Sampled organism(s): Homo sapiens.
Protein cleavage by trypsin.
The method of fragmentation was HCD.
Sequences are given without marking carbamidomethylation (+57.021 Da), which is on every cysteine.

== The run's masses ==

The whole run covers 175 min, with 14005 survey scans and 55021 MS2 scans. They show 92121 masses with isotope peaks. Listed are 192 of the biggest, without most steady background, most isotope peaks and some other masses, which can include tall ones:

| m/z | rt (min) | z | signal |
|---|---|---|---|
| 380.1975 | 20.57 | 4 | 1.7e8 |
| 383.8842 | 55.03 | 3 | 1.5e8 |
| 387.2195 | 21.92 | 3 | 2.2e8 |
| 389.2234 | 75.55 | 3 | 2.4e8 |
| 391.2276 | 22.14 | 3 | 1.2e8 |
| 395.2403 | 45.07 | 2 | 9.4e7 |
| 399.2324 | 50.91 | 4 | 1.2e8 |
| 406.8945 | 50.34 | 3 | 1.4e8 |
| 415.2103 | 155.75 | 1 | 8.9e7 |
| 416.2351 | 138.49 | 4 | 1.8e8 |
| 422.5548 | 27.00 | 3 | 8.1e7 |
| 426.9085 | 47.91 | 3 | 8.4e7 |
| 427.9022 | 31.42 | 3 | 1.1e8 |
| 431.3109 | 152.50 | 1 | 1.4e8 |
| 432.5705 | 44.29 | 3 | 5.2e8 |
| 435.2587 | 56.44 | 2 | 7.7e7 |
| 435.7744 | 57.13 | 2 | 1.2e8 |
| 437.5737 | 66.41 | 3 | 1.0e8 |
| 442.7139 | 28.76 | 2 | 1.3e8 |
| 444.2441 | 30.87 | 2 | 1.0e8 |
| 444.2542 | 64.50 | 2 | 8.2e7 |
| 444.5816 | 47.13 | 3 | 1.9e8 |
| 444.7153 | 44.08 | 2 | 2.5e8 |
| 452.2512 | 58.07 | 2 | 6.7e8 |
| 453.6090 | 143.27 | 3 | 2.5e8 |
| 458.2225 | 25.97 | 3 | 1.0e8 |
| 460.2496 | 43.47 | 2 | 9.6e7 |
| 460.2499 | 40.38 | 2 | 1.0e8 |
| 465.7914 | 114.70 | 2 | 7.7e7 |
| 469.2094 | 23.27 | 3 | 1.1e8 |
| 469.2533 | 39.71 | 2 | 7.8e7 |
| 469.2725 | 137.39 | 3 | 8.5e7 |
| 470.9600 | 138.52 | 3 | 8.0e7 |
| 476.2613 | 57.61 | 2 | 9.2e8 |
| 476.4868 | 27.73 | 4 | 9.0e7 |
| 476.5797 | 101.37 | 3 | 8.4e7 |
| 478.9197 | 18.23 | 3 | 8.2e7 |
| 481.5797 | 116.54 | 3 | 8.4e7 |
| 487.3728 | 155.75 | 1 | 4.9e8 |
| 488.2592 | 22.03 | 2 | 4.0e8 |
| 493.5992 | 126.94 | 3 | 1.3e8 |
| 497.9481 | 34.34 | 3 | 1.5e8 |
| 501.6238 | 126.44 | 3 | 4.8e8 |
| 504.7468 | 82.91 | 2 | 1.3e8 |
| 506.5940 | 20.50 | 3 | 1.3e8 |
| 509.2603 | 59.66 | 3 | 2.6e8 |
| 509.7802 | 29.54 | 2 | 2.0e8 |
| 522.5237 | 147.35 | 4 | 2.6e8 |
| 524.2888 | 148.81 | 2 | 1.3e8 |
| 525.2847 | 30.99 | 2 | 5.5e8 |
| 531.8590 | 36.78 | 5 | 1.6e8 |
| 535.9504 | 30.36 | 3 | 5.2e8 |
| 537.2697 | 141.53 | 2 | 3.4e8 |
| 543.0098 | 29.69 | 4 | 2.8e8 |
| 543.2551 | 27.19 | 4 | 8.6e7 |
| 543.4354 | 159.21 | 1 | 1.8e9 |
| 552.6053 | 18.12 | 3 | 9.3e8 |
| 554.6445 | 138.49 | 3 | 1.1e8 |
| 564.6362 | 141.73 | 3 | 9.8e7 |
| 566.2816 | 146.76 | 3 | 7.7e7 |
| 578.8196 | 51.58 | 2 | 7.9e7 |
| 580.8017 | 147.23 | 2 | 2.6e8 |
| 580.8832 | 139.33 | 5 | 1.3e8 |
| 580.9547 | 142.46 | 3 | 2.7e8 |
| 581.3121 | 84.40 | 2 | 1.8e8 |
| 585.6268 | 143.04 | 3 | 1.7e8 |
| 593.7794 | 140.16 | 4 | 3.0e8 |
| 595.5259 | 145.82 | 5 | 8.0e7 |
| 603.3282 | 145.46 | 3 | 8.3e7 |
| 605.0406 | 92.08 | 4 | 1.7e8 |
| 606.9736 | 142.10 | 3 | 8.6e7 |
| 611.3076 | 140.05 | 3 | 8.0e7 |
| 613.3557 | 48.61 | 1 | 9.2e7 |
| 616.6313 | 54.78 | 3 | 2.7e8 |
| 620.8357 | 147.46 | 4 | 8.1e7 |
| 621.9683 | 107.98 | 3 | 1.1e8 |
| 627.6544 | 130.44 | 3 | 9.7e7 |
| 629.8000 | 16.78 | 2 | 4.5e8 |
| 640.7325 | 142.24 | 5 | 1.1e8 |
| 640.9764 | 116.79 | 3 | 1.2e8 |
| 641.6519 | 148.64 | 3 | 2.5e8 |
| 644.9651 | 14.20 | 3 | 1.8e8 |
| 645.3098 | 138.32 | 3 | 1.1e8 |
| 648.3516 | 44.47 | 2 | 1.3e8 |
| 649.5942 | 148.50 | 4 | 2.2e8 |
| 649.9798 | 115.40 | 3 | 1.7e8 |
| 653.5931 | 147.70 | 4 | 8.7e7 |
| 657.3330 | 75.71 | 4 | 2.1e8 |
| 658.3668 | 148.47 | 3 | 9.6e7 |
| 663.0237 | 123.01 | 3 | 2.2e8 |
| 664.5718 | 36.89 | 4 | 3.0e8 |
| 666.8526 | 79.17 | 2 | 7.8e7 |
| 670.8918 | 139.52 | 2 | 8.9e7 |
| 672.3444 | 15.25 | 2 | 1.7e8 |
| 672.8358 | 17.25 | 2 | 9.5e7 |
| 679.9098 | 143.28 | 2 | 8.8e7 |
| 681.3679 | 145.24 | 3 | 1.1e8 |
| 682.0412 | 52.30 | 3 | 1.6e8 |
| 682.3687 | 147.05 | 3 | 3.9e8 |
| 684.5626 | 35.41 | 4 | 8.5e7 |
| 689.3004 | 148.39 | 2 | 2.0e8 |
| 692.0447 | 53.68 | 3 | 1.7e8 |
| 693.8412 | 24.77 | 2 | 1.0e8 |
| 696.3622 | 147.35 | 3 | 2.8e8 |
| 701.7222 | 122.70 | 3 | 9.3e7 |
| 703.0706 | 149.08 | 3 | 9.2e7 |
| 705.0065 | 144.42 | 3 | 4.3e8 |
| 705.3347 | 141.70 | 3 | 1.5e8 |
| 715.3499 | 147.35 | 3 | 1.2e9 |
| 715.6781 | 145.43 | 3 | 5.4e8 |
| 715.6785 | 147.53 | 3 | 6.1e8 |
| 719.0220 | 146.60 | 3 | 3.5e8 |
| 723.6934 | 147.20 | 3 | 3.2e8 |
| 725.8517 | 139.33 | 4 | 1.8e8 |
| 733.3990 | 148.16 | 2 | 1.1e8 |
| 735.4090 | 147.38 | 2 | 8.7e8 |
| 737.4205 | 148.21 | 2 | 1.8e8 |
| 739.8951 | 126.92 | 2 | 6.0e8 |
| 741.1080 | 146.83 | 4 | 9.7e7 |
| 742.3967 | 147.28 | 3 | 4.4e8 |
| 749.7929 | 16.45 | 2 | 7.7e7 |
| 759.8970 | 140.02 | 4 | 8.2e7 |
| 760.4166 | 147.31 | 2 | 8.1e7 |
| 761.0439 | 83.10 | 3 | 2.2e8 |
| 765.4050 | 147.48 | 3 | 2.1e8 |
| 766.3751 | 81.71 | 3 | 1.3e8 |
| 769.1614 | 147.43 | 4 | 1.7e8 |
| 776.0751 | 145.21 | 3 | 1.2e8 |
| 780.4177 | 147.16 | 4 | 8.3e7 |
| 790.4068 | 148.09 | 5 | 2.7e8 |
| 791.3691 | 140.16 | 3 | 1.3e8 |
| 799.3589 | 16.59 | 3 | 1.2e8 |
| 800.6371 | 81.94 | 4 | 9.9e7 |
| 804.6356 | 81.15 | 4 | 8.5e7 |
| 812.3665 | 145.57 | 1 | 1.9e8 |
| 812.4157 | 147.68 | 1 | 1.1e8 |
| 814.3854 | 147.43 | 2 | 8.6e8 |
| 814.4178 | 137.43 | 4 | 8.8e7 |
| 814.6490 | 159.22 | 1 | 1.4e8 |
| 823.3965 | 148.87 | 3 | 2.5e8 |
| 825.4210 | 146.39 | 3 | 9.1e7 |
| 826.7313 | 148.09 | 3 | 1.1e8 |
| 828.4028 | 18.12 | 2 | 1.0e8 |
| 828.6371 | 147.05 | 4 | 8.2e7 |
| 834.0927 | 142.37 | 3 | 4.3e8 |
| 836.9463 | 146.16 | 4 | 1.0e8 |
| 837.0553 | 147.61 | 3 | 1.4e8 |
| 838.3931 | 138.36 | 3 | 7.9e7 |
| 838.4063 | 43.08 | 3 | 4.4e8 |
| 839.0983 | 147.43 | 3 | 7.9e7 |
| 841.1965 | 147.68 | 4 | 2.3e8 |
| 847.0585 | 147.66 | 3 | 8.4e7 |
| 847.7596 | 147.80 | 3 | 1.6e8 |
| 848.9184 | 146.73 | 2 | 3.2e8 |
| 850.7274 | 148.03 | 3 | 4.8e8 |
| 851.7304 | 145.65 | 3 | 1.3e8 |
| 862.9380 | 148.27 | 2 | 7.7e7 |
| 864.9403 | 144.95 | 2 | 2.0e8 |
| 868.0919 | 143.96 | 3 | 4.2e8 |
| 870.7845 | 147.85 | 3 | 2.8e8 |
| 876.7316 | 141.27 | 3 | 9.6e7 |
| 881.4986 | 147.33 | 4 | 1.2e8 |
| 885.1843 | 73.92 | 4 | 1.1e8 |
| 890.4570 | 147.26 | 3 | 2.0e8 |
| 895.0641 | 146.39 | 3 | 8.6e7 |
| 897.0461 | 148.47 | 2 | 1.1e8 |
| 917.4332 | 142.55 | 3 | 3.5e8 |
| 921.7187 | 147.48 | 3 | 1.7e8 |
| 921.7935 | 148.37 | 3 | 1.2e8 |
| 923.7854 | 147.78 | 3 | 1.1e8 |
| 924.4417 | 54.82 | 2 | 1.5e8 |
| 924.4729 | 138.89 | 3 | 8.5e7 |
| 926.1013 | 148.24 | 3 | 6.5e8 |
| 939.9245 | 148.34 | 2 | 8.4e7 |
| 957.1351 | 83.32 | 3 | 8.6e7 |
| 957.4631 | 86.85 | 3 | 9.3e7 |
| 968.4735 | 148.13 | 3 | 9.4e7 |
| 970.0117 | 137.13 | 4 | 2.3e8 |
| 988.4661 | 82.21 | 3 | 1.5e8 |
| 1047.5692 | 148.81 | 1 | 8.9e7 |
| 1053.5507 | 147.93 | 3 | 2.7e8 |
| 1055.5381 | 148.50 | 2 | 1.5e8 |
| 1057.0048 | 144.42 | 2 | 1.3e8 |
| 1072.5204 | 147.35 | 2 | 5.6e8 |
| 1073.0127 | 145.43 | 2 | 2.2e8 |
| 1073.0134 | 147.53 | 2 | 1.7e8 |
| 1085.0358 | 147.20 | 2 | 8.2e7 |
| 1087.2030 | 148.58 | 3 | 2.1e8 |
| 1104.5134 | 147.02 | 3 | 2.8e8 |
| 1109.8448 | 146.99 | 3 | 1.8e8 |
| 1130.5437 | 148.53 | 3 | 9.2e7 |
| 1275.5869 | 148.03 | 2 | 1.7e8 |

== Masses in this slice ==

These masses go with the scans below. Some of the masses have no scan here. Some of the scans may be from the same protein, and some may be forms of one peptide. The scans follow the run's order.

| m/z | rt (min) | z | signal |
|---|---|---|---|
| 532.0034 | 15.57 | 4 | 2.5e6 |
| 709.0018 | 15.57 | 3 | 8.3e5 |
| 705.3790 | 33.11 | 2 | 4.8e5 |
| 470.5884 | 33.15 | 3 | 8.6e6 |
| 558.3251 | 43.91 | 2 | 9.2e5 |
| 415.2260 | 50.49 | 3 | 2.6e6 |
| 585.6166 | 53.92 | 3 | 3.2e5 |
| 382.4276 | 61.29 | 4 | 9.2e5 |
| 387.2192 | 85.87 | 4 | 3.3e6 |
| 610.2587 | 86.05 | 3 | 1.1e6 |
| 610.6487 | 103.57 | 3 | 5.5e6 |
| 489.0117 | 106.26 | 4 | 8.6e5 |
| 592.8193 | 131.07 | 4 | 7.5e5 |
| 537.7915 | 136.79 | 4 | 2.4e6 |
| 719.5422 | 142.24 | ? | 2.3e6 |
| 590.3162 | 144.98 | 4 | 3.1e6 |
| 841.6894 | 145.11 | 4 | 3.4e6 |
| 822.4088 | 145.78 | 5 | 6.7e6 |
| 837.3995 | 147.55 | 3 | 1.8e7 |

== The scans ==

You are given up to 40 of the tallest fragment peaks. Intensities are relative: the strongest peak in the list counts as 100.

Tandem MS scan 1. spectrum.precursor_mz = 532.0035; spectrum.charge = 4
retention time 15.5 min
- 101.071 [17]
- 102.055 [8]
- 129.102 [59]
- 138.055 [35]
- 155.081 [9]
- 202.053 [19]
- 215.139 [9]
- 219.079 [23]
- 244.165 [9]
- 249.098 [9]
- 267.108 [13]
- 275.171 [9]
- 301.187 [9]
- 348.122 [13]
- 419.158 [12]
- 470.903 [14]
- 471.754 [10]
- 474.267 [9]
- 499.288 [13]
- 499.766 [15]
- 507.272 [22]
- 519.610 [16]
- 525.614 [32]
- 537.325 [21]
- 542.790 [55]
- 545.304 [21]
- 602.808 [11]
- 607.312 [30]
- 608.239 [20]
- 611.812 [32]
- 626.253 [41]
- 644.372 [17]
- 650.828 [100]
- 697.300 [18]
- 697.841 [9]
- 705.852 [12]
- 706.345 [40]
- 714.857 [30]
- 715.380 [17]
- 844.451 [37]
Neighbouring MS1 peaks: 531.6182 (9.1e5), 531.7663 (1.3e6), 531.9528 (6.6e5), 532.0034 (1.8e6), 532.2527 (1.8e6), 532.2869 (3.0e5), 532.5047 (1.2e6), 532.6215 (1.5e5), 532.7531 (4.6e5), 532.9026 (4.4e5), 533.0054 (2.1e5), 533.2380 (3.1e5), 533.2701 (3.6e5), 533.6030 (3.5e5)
Peak labels: y2 (244.165), y3 (301.187), y5 (499.288), y9^2 (471.754), y10^2 (507.272), y11^2 (542.790), y12^2 (607.312), y13^2 (650.828), y14^2 (714.857), b2 (267.108), b7 (626.253), y1-18 (129.102), y14-18^2 (705.852), y14-17^2 (706.345), b2-18 (249.098), b7-18 (608.239), a1 (102.055), int(GP) (155.081), Imm-Q (101.071)
Candidate: EHASGSGAQSEAAGRTEPTGPK (99%)

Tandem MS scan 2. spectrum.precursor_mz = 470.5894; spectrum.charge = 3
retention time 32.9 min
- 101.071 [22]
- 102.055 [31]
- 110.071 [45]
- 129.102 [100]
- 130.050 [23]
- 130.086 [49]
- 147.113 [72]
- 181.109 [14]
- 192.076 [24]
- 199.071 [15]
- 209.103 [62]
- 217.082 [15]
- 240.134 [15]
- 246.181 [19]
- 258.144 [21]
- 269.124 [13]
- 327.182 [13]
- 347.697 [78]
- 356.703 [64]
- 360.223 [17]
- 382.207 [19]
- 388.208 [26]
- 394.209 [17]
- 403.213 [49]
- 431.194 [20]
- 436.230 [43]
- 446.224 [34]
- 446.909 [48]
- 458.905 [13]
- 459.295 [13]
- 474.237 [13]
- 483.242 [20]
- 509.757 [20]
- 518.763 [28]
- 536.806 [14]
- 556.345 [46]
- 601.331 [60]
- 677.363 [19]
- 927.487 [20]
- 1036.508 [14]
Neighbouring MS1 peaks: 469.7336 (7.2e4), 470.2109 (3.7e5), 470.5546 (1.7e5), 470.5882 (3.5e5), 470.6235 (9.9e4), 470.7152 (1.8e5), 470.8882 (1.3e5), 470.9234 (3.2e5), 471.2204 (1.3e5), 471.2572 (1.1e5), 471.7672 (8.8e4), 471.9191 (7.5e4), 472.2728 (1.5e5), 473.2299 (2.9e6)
Peak labels: y1 (147.113), y10^2 (536.806), y11^2 (601.331), y12^3 (446.909), b2 (209.103), b9^2 (483.242), b10 (1036.508), b10^2 (518.763), y1-18 (129.102), y1-17 (130.086), y2-17 (258.144), b9-18^2 (474.237), b10-18^2 (509.757), a2 (181.109), Imm-Q (101.071), Imm-E (102.055), Imm-H (110.071)
Candidate: AHEAERIASAVQK (90%)

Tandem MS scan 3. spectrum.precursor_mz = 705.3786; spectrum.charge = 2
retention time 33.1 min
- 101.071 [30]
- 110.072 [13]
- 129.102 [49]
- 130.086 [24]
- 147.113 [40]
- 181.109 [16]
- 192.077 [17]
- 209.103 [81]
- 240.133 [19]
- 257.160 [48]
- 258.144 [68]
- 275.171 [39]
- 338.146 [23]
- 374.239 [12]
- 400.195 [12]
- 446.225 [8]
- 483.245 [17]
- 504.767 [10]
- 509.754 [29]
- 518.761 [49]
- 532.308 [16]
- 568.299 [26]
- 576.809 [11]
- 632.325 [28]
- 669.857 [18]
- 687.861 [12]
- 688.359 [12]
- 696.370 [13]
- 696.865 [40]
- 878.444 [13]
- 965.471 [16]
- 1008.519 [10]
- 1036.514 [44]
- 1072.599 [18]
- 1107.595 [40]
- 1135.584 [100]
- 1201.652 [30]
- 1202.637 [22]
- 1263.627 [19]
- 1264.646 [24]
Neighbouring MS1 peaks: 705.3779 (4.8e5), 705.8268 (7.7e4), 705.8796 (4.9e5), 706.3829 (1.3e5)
Same neutral mass as scan 2, at another charge and at about the same time. The peaks in common include scan 2's b2, b9^2, b10, b10^2 and y1.
Peak labels: y1 (147.113), y2 (275.171), y3 (374.239), y5 (532.308), y10 (1072.599), y11 (1201.652), y12^2 (669.857), b2 (209.103), b3 (338.146), b8 (878.444), b9 (965.471), b9^2 (483.245), b10 (1036.514), b10^2 (518.761), b11 (1135.584), b11^2 (568.299), b12^2 (632.325), y1-18 (129.102), y1-17 (130.086), y2-18 (257.160), y2-17 (258.144), b10-18^2 (509.754), a2 (181.109), a10 (1008.519), a11 (1107.595), parent-18^2 (696.370), parent-17^2 (696.865), Imm-Q (101.071), Imm-H (110.072)
Candidate: AHEAERIASAVQK (99%)

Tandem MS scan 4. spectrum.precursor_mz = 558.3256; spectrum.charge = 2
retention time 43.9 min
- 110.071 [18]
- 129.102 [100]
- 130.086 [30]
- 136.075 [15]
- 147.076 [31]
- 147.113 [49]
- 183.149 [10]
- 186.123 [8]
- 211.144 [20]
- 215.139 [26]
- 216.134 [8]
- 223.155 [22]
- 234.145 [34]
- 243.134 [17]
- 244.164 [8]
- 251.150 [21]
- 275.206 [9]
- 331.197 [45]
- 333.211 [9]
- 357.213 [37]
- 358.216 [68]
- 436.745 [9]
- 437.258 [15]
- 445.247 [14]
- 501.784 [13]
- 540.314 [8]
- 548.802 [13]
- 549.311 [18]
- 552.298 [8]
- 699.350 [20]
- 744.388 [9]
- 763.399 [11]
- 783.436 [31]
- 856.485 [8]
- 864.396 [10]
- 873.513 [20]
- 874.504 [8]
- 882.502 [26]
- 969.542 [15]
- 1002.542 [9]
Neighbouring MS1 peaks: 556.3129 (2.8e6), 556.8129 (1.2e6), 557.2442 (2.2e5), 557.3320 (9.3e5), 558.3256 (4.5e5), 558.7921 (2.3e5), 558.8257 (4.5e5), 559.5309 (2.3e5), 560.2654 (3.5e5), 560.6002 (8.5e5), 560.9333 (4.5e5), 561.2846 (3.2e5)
Peak labels: y1 (147.113), y2 (234.145), y3 (333.211), y8 (873.513), y8^2 (437.258), y9^2 (501.784), b2 (243.134), b7 (783.436), b8 (882.502), b9 (969.542), y1-18 (129.102), y1-17 (130.086), y2-18 (216.134), y8-17 (856.485), a2 (215.139)
Candidate: LEALRAEVSK (99%)

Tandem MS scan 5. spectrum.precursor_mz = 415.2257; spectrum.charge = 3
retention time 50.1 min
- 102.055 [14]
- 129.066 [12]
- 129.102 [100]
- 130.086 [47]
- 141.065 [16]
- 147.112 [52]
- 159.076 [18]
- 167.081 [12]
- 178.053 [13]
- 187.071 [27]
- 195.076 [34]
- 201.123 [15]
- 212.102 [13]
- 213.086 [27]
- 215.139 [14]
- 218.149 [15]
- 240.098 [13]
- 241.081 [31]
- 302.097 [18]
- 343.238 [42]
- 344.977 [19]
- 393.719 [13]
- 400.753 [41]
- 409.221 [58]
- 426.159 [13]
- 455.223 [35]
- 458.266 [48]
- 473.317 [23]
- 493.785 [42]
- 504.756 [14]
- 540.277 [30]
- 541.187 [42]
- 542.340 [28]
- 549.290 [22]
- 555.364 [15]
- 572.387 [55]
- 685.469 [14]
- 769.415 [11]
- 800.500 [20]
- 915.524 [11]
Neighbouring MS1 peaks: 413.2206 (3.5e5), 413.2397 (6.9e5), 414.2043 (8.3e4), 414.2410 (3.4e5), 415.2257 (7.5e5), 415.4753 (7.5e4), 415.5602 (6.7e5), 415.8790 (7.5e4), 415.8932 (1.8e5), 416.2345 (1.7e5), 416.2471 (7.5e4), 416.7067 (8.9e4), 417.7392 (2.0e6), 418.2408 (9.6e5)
Peak labels: y1 (147.112), y2 (218.149), y4 (473.317), y5 (572.387), y6 (685.469), y6^2 (343.238), y7 (800.500), y7^2 (400.753), y8 (915.524), y8^2 (458.266), y9^2 (493.785), y1-18 (129.102), y1-17 (130.086), y2-17 (201.123), y5-17 (555.364), b2-18 (240.098), b2-17 (241.081), b4-18 (426.159), b5-18 (541.187), b8-18^2 (455.223), b9-18^2 (504.756), b10-18^2 (540.277), parent-18^3 (409.221), int(AD-28) (159.076), int(AD) (187.071), int(ADD) (302.097), Imm-E (102.055)
Candidate: QEADDIVRVAK (99%)

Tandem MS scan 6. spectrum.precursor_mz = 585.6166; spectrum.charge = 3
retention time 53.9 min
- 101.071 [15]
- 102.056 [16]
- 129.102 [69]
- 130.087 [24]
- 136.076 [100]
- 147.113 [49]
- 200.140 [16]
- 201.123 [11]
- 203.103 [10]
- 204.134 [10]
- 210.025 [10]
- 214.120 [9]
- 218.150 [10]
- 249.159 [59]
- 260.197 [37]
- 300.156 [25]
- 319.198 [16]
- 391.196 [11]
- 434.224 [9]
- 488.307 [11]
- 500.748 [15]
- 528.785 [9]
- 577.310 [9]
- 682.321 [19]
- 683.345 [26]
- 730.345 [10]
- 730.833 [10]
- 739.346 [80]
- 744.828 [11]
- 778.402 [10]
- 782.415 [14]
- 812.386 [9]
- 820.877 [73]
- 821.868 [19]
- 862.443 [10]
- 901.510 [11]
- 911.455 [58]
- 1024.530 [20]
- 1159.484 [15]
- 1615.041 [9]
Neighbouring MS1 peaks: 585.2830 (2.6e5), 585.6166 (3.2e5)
Peak labels: y1 (147.113), y2 (218.150), y3 (319.198), y4 (434.224), y11^2 (682.321), y12^2 (739.346), y13^2 (820.877), b3 (391.196), y1-18 (129.102), y1-17 (130.087), y2-18 (200.140), y2-17 (201.123), y12-18^2 (730.345), y12-17^2 (730.833), a2 (249.159), Imm-E (102.056), Imm-Y (136.076)
Candidate: IYNLCAERHYDTAK picked at isotope +1 (99%)

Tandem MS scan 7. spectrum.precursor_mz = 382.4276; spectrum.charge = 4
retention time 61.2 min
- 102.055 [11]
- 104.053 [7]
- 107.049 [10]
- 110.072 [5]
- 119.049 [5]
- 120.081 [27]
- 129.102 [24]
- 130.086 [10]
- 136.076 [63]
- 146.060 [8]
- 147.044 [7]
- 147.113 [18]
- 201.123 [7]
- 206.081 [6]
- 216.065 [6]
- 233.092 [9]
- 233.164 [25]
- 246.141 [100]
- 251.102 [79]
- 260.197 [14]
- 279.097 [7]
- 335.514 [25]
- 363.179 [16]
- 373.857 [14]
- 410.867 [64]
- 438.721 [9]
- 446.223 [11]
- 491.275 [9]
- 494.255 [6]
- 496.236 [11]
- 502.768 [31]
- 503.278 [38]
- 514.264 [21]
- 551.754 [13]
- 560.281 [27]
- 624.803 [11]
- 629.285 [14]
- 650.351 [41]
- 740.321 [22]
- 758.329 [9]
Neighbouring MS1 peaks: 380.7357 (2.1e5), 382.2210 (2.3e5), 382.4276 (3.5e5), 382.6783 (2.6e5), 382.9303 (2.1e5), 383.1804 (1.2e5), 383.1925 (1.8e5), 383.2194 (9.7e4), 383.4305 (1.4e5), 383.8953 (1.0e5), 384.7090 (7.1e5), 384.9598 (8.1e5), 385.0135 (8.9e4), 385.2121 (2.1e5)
Peak labels: y1 (147.113), y4 (491.275), y4^2 (246.141), y7^2 (446.223), y8^2 (502.768), y8^3 (335.514), y9^2 (560.281), y9^3 (373.857), y10^2 (624.803), b2 (279.097), y1-18 (129.102), y1-17 (130.086), y8-17^2 (494.255), a2 (251.102), int(EDLR) (514.264), Imm-E (102.055), Imm-M (104.053), Imm-Y (136.076)
Candidate: DYEDLREDMRGK (99%)

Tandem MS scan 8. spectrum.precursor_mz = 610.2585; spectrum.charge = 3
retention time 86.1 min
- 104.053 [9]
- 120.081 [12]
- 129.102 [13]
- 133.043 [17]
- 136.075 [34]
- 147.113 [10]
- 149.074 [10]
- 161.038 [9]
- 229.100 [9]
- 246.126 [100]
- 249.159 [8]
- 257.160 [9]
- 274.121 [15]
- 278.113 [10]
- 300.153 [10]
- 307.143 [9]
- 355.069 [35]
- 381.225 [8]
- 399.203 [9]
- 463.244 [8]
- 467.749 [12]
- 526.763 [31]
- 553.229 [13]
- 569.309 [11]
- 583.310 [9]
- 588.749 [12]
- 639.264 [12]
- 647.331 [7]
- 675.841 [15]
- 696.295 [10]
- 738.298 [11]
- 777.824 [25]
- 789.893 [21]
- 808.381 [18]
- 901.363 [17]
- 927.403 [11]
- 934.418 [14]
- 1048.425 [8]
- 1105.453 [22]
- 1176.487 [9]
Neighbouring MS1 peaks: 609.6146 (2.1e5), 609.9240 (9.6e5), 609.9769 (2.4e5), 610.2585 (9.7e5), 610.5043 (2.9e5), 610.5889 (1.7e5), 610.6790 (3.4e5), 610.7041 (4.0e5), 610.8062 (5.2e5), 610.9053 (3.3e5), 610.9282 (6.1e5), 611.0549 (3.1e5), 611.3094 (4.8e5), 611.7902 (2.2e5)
Peak labels: y1 (147.113), y2 (307.143), y3 (463.244), y5 (738.298), y6 (901.363), y7 (1048.425), y8 (1105.453), y8^2 (553.229), y9 (1176.487), y9^2 (588.749), y10^2 (639.264), y11^2 (696.295), y12^2 (777.824), b2 (274.121), b8 (927.403), y1-18 (129.102), a1 (133.043), a2 (246.126), int(YN) (278.113), Imm-F (120.081), Imm-Y (136.075)
Candidate: CIYNTAGFYCDRCK picked at isotope +1 (99%)

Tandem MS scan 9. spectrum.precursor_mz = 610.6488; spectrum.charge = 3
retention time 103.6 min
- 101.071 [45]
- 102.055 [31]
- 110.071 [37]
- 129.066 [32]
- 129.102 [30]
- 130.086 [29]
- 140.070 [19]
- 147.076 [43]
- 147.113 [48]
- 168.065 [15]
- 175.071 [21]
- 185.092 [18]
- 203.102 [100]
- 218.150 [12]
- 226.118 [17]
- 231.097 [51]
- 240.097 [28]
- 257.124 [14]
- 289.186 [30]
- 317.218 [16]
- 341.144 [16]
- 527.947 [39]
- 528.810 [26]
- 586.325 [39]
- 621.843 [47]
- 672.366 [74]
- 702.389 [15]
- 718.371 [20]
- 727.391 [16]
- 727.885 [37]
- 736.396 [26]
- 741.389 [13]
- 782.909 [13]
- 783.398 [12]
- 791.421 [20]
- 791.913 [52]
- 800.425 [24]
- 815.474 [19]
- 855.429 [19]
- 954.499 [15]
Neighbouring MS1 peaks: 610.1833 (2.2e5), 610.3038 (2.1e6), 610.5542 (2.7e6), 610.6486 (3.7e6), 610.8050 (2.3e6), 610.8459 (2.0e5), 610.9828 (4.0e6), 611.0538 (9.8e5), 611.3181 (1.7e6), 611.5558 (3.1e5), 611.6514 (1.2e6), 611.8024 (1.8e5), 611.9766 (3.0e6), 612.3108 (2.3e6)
Peak labels: y1 (147.113), y2 (218.150), y3 (289.186), y7 (702.389), y8 (815.474), y10^2 (528.810), y11^2 (586.325), y12^2 (621.843), y13^2 (672.366), y14^2 (736.396), y15^2 (800.425), b2 (231.097), y1-18 (129.102), y1-17 (130.086), y14-18^2 (727.391), y14-17^2 (727.885), y15-18^2 (791.421), y15-17^2 (791.913), b3-18 (341.144), a2 (203.102), int(QQ) (257.124), Imm-Q (101.071), Imm-E (102.055)
Candidate: TEQQTADQLLARADAAK (99%)
Another precursor seems to contribute: SSSSVHLMEPQTTVVHNATDGIK [z=4] - b2 (175.071), y3 (317.218), y7 (718.371), y8 (855.429), y9 (954.499)

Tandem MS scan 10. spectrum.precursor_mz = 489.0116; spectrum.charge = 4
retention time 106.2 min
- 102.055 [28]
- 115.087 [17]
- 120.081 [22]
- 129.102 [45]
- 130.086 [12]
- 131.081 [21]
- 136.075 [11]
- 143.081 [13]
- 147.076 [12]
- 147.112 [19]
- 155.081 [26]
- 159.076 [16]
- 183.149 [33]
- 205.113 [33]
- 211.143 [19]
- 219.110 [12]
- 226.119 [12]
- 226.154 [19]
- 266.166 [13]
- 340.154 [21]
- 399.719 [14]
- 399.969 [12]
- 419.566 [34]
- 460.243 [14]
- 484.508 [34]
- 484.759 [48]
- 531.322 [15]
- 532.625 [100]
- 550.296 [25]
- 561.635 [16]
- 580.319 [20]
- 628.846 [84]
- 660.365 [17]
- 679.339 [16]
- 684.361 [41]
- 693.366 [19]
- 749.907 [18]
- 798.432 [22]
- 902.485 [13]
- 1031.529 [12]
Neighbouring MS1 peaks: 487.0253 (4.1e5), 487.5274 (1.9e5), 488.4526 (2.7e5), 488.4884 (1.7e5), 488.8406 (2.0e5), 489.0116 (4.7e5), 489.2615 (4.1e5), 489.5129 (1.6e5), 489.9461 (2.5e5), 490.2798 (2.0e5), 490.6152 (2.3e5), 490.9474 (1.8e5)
Peak labels: y1 (147.112), y4 (531.322), y4^2 (266.166), y5 (660.365), y7 (902.485), y8 (1031.529), y9^2 (580.319), y10^2 (628.846), y10^3 (419.566), y11^2 (693.366), y12^2 (749.907), y13^2 (798.432), y13^3 (532.625), y14^3 (561.635), y1-18 (129.102), y1-17 (130.086), y11-18^2 (684.361), b6-18 (550.296), b7-18 (679.339), parent-18^4 (484.508), parent-17^4 (484.759), int(AA-28) (115.087), int(AS-28) (131.081), int(AA) (143.081), int(AS) (159.076), int(PL-28) (183.149), int(PL) (211.143), int(PK) (226.154), Imm-E (102.055)
Candidate: QAASPLEPKELEELRDK (99%)

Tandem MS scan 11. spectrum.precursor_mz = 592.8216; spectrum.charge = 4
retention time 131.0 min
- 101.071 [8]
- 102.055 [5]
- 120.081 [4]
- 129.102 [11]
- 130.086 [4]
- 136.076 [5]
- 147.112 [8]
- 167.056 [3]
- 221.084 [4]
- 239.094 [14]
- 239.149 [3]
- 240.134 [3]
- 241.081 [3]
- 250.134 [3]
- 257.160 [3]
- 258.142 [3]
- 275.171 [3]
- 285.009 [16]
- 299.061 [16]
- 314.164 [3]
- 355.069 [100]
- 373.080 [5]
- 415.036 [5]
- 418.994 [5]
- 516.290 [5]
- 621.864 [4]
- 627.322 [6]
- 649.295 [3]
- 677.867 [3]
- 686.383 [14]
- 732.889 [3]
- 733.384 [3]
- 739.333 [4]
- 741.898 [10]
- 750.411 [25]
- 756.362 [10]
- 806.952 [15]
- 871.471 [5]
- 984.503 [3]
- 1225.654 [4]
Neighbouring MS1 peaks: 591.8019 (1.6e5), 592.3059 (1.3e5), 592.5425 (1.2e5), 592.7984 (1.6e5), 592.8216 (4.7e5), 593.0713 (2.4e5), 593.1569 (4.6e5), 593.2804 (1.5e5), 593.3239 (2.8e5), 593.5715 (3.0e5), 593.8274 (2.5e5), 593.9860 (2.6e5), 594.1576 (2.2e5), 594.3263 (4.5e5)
Peak labels: y1 (147.112), y2 (275.171), y10^2 (621.864), y11^2 (686.383), y12^2 (750.411), y13^2 (806.952), y14^2 (871.471), b2 (257.160), b4^2 (250.134), b5 (627.322), b5^2 (314.164), b6 (756.362), y1-18 (129.102), y1-17 (130.086), y2-17 (258.142), y11-17^2 (677.867), y12-17^2 (741.898), b2-18 (239.149), b2-17 (240.134), b2-18^2 (120.081), b6-17 (739.333), Imm-Q (101.071), Imm-E (102.055)
Candidate: KQQNQELQEQLRSLEQLQK (99%)

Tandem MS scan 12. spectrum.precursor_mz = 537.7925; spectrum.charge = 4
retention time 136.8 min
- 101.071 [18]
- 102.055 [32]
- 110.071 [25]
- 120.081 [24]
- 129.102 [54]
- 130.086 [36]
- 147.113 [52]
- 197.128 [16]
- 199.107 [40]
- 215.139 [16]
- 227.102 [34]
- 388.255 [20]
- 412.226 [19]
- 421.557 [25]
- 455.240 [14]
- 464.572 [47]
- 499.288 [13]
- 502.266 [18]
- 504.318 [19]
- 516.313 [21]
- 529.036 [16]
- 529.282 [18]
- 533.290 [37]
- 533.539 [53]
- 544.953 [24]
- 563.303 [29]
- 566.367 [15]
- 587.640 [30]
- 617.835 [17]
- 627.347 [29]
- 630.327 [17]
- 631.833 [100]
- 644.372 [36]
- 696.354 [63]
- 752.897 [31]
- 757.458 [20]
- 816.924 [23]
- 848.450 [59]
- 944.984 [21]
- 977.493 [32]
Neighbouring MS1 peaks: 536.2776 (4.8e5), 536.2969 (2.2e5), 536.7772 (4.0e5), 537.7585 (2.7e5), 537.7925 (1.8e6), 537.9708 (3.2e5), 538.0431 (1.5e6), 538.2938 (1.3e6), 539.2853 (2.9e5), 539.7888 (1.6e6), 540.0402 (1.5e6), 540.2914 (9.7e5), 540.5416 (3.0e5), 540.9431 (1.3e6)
Peak labels: y1 (147.113), y4 (388.255), y5 (516.313), y6 (644.372), y7 (757.458), b10^2 (563.303), b11^2 (631.833), b11^3 (421.557), b12^2 (696.354), b12^3 (464.572), b13^2 (752.897), b13^3 (502.266), b14^2 (816.924), b14^3 (544.953), b15^3 (587.640), b17^2 (944.984), b17^3 (630.327), y1-18 (129.102), y1-17 (130.086), y5-17 (499.288), y6-17 (627.347), a1 (102.055), a2 (215.139), parent-18^4 (533.290), parent-17^4 (533.539), Imm-Q (101.071), Imm-H (110.071)
Candidate: ELRAEAERLGHELQQAGLK (90%)

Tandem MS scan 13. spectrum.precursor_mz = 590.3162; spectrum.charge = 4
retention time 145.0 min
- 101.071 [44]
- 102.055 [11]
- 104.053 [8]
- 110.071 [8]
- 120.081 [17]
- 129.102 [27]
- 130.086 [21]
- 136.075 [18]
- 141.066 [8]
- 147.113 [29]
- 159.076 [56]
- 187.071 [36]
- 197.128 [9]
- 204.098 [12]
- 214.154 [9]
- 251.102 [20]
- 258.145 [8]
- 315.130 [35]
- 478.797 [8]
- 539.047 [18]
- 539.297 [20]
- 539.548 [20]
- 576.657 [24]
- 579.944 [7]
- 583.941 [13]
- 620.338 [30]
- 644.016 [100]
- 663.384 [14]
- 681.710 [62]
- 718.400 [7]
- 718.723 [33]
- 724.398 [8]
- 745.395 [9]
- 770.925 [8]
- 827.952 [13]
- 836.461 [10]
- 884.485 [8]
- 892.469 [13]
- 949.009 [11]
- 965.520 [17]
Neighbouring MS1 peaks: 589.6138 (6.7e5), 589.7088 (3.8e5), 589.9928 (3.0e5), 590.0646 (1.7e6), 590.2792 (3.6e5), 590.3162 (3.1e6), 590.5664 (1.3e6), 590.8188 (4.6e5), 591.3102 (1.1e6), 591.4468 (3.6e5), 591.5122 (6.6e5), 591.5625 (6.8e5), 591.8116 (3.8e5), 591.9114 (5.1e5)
Peak labels: y1 (147.113), y8^2 (478.797), y14^3 (576.657), y15^3 (620.338), y16^2 (965.520), y16^3 (644.016), y17^3 (681.710), y18^3 (724.398), b2 (187.071), b3 (315.130), y1-18 (129.102), y1-17 (130.086), y2-18 (258.145), a2 (159.076), Imm-Q (101.071), Imm-E (102.055), Imm-M (104.053)
Candidate: DAQIAMMQQRIDRLALLNEK picked at isotope +1 (90%)

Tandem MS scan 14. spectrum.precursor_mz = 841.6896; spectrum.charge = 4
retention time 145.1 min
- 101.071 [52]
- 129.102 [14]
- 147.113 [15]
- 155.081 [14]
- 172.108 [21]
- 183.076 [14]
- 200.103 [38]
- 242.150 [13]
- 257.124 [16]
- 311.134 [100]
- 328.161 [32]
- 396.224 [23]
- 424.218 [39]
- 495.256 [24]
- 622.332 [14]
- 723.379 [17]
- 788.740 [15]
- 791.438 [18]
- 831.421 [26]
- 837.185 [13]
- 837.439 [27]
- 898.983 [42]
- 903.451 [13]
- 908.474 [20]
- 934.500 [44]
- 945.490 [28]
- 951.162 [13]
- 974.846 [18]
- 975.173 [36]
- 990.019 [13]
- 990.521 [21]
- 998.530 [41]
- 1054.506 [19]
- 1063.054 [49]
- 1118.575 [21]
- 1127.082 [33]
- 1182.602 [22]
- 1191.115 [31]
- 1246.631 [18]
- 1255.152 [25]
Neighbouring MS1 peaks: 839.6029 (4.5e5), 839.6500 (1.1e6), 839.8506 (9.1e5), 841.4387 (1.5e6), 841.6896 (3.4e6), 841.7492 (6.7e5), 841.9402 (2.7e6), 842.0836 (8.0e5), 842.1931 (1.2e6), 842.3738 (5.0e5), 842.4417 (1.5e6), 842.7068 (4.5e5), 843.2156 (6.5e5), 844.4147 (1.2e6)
Peak labels: y1 (147.113), y14^2 (791.438), y16^2 (898.983), y17^2 (934.500), y18^2 (998.530), y19^2 (1063.054), y20^2 (1127.082), y21^2 (1191.115), y22^2 (1255.152), y24^3 (908.474), y25^3 (951.162), y26^3 (974.846), b2 (200.103), b3 (328.161), y1-18 (129.102), y18-17^2 (990.019), y20-17^2 (1118.575), y21-17^2 (1182.602), y22-17^2 (1246.631), b2-17 (183.076), b3-17 (311.134), b4-17 (424.218), b5-17 (495.256), b6-18 (622.332), b7-18 (723.379), b8-17 (837.439), a1 (101.071), a2 (172.108), parent-17^4 (837.185), int(QL) (242.150), int(QQ) (257.124), y26^3 iso1 (975.173), y18-17^2 iso1 (990.521)
Candidate: QAQLAQTLQQQEQASQGLRHQVEQLSSSLK picked at isotope +1 (90%)

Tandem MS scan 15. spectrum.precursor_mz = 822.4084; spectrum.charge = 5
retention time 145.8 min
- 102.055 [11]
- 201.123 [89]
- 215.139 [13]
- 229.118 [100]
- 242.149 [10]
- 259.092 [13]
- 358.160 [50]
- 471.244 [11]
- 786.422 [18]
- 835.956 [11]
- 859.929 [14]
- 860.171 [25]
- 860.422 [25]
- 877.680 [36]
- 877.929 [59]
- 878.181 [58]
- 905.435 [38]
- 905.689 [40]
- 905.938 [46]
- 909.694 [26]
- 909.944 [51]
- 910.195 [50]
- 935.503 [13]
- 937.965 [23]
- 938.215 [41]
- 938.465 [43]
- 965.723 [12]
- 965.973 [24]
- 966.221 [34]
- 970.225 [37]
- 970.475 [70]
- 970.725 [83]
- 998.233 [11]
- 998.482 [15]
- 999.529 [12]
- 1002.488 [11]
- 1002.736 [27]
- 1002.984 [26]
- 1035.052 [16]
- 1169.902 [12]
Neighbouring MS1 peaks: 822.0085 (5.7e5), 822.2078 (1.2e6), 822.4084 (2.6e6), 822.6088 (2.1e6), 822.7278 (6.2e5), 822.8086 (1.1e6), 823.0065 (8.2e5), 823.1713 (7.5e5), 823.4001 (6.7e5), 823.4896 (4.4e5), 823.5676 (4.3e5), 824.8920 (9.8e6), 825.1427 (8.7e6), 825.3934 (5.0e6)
Peak labels: y13^2 (786.422), y14^2 (835.956), y16^2 (935.503), y17^2 (999.529), y18^2 (1035.052), y30^3 (1169.902), b2 (229.118), b3 (358.160), b4 (471.244), a2 (201.123), Imm-E (102.055)
Candidate: VEELQACVETARQEQHEAQAQVAELELQLRSEQQK picked at isotope +2 (75%)

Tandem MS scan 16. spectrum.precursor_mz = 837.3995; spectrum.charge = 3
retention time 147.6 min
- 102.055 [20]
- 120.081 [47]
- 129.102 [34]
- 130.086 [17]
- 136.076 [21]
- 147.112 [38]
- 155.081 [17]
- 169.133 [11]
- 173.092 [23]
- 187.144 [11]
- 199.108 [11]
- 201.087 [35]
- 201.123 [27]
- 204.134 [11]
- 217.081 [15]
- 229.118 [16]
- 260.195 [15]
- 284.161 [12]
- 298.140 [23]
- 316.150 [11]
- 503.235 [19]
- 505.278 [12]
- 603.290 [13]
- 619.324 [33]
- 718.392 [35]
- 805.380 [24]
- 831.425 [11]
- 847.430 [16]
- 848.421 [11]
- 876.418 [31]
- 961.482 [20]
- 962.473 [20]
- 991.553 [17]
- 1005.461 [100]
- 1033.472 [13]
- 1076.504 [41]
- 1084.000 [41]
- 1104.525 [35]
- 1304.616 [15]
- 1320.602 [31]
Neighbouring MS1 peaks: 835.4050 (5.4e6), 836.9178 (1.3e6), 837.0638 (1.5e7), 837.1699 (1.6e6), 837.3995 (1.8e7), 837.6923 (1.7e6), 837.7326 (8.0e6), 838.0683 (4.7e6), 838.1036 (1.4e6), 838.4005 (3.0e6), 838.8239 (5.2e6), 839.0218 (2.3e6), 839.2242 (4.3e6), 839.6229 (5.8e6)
Peak labels: y1 (147.112), y2 (260.195), y4 (505.278), y5 (619.324), y6 (718.392), y7 (847.430), y8 (961.482), y9 (1076.504), y11 (1304.616), b2 (201.087), b7 (805.380), b8 (876.418), b9 (1005.461), b9^2 (503.235), b10 (1104.525), b11^2 (603.290), b12 (1320.602), y1-18 (129.102), y1-17 (130.086), a2 (173.092), a8 (848.421), int(VT) (201.123), int(TD) (217.081), int(EV) (229.118), int(VTD-18) (298.140), int(VTD) (316.150), Imm-E (102.055), Imm-F (120.081)
Candidate: AEAERTFAEVTDLDNEVNNMLK picked at isotope +1 (99%)

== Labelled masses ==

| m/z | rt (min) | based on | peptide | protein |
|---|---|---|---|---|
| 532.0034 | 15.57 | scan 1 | EHASGSGAQSEAAGRTEPTGPK | NUMA1 |
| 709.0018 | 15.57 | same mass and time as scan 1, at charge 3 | EHASGSGAQSEAAGRTEPTGPK | NUMA1 |
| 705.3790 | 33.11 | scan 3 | AHEAERIASAVQK | LAMC1 |
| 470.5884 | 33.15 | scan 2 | AHEAERIASAVQK | LAMC1 |
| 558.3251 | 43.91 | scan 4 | LEALRAEVSK | NUMA1 |
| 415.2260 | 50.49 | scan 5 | QEADDIVRVAK | LAMC1 |
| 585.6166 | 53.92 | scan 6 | IYNLCAERHYDTAK picked at isotope +1 | PTEN |
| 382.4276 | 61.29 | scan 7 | DYEDLREDMRGK | LAMC1 |
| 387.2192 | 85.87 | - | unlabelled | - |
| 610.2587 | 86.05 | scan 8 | CIYNTAGFYCDRCK picked at isotope +1 | LAMC1 |
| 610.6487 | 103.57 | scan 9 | TEQQTADQLLARADAAK | LAMC1 |
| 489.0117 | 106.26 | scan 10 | QAASPLEPKELEELRDK | NUMA1 |
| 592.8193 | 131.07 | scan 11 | KQQNQELQEQLRSLEQLQK | NUMA1 |
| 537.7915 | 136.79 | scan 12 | ELRAEAERLGHELQQAGLK | NUMA1 |
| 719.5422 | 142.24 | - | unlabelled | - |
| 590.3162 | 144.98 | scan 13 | DAQIAMMQQRIDRLALLNEK picked at isotope +1 | NUMA1 |
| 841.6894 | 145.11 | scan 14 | QAQLAQTLQQQEQASQGLRHQVEQLSSSLK picked at isotope +1 | NUMA1 |
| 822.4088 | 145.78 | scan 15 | VEELQACVETARQEQHEAQAQVAELELQLRSEQQK picked at isotope +2 (uncertain) | NUMA1, if the peptide is right |
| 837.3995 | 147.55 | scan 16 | AEAERTFAEVTDLDNEVNNMLK picked at isotope +1 | LAMC1 |

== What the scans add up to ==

- Scans 1, 4, 10, 11, 12, 13 and 14: 7 peptides of Nuclear mitotic apparatus protein 1 (NUMA1, Q14980). These scans cover residues 248-284, 532-561, 1100-1131, 1625-1643 and 1647-1665 of its 2115 residues. Scan 15 may belong here too.
- Scans 2, 3, 5, 7, 8, 9 and 16: 6 peptides of Laminin subunit gamma-1 (LAMC1, P11047). These scans cover residues 852-865, 1192-1202, 1306-1317, 1330-1346, 1426-1438 and 1445-1466 of its 1609 residues.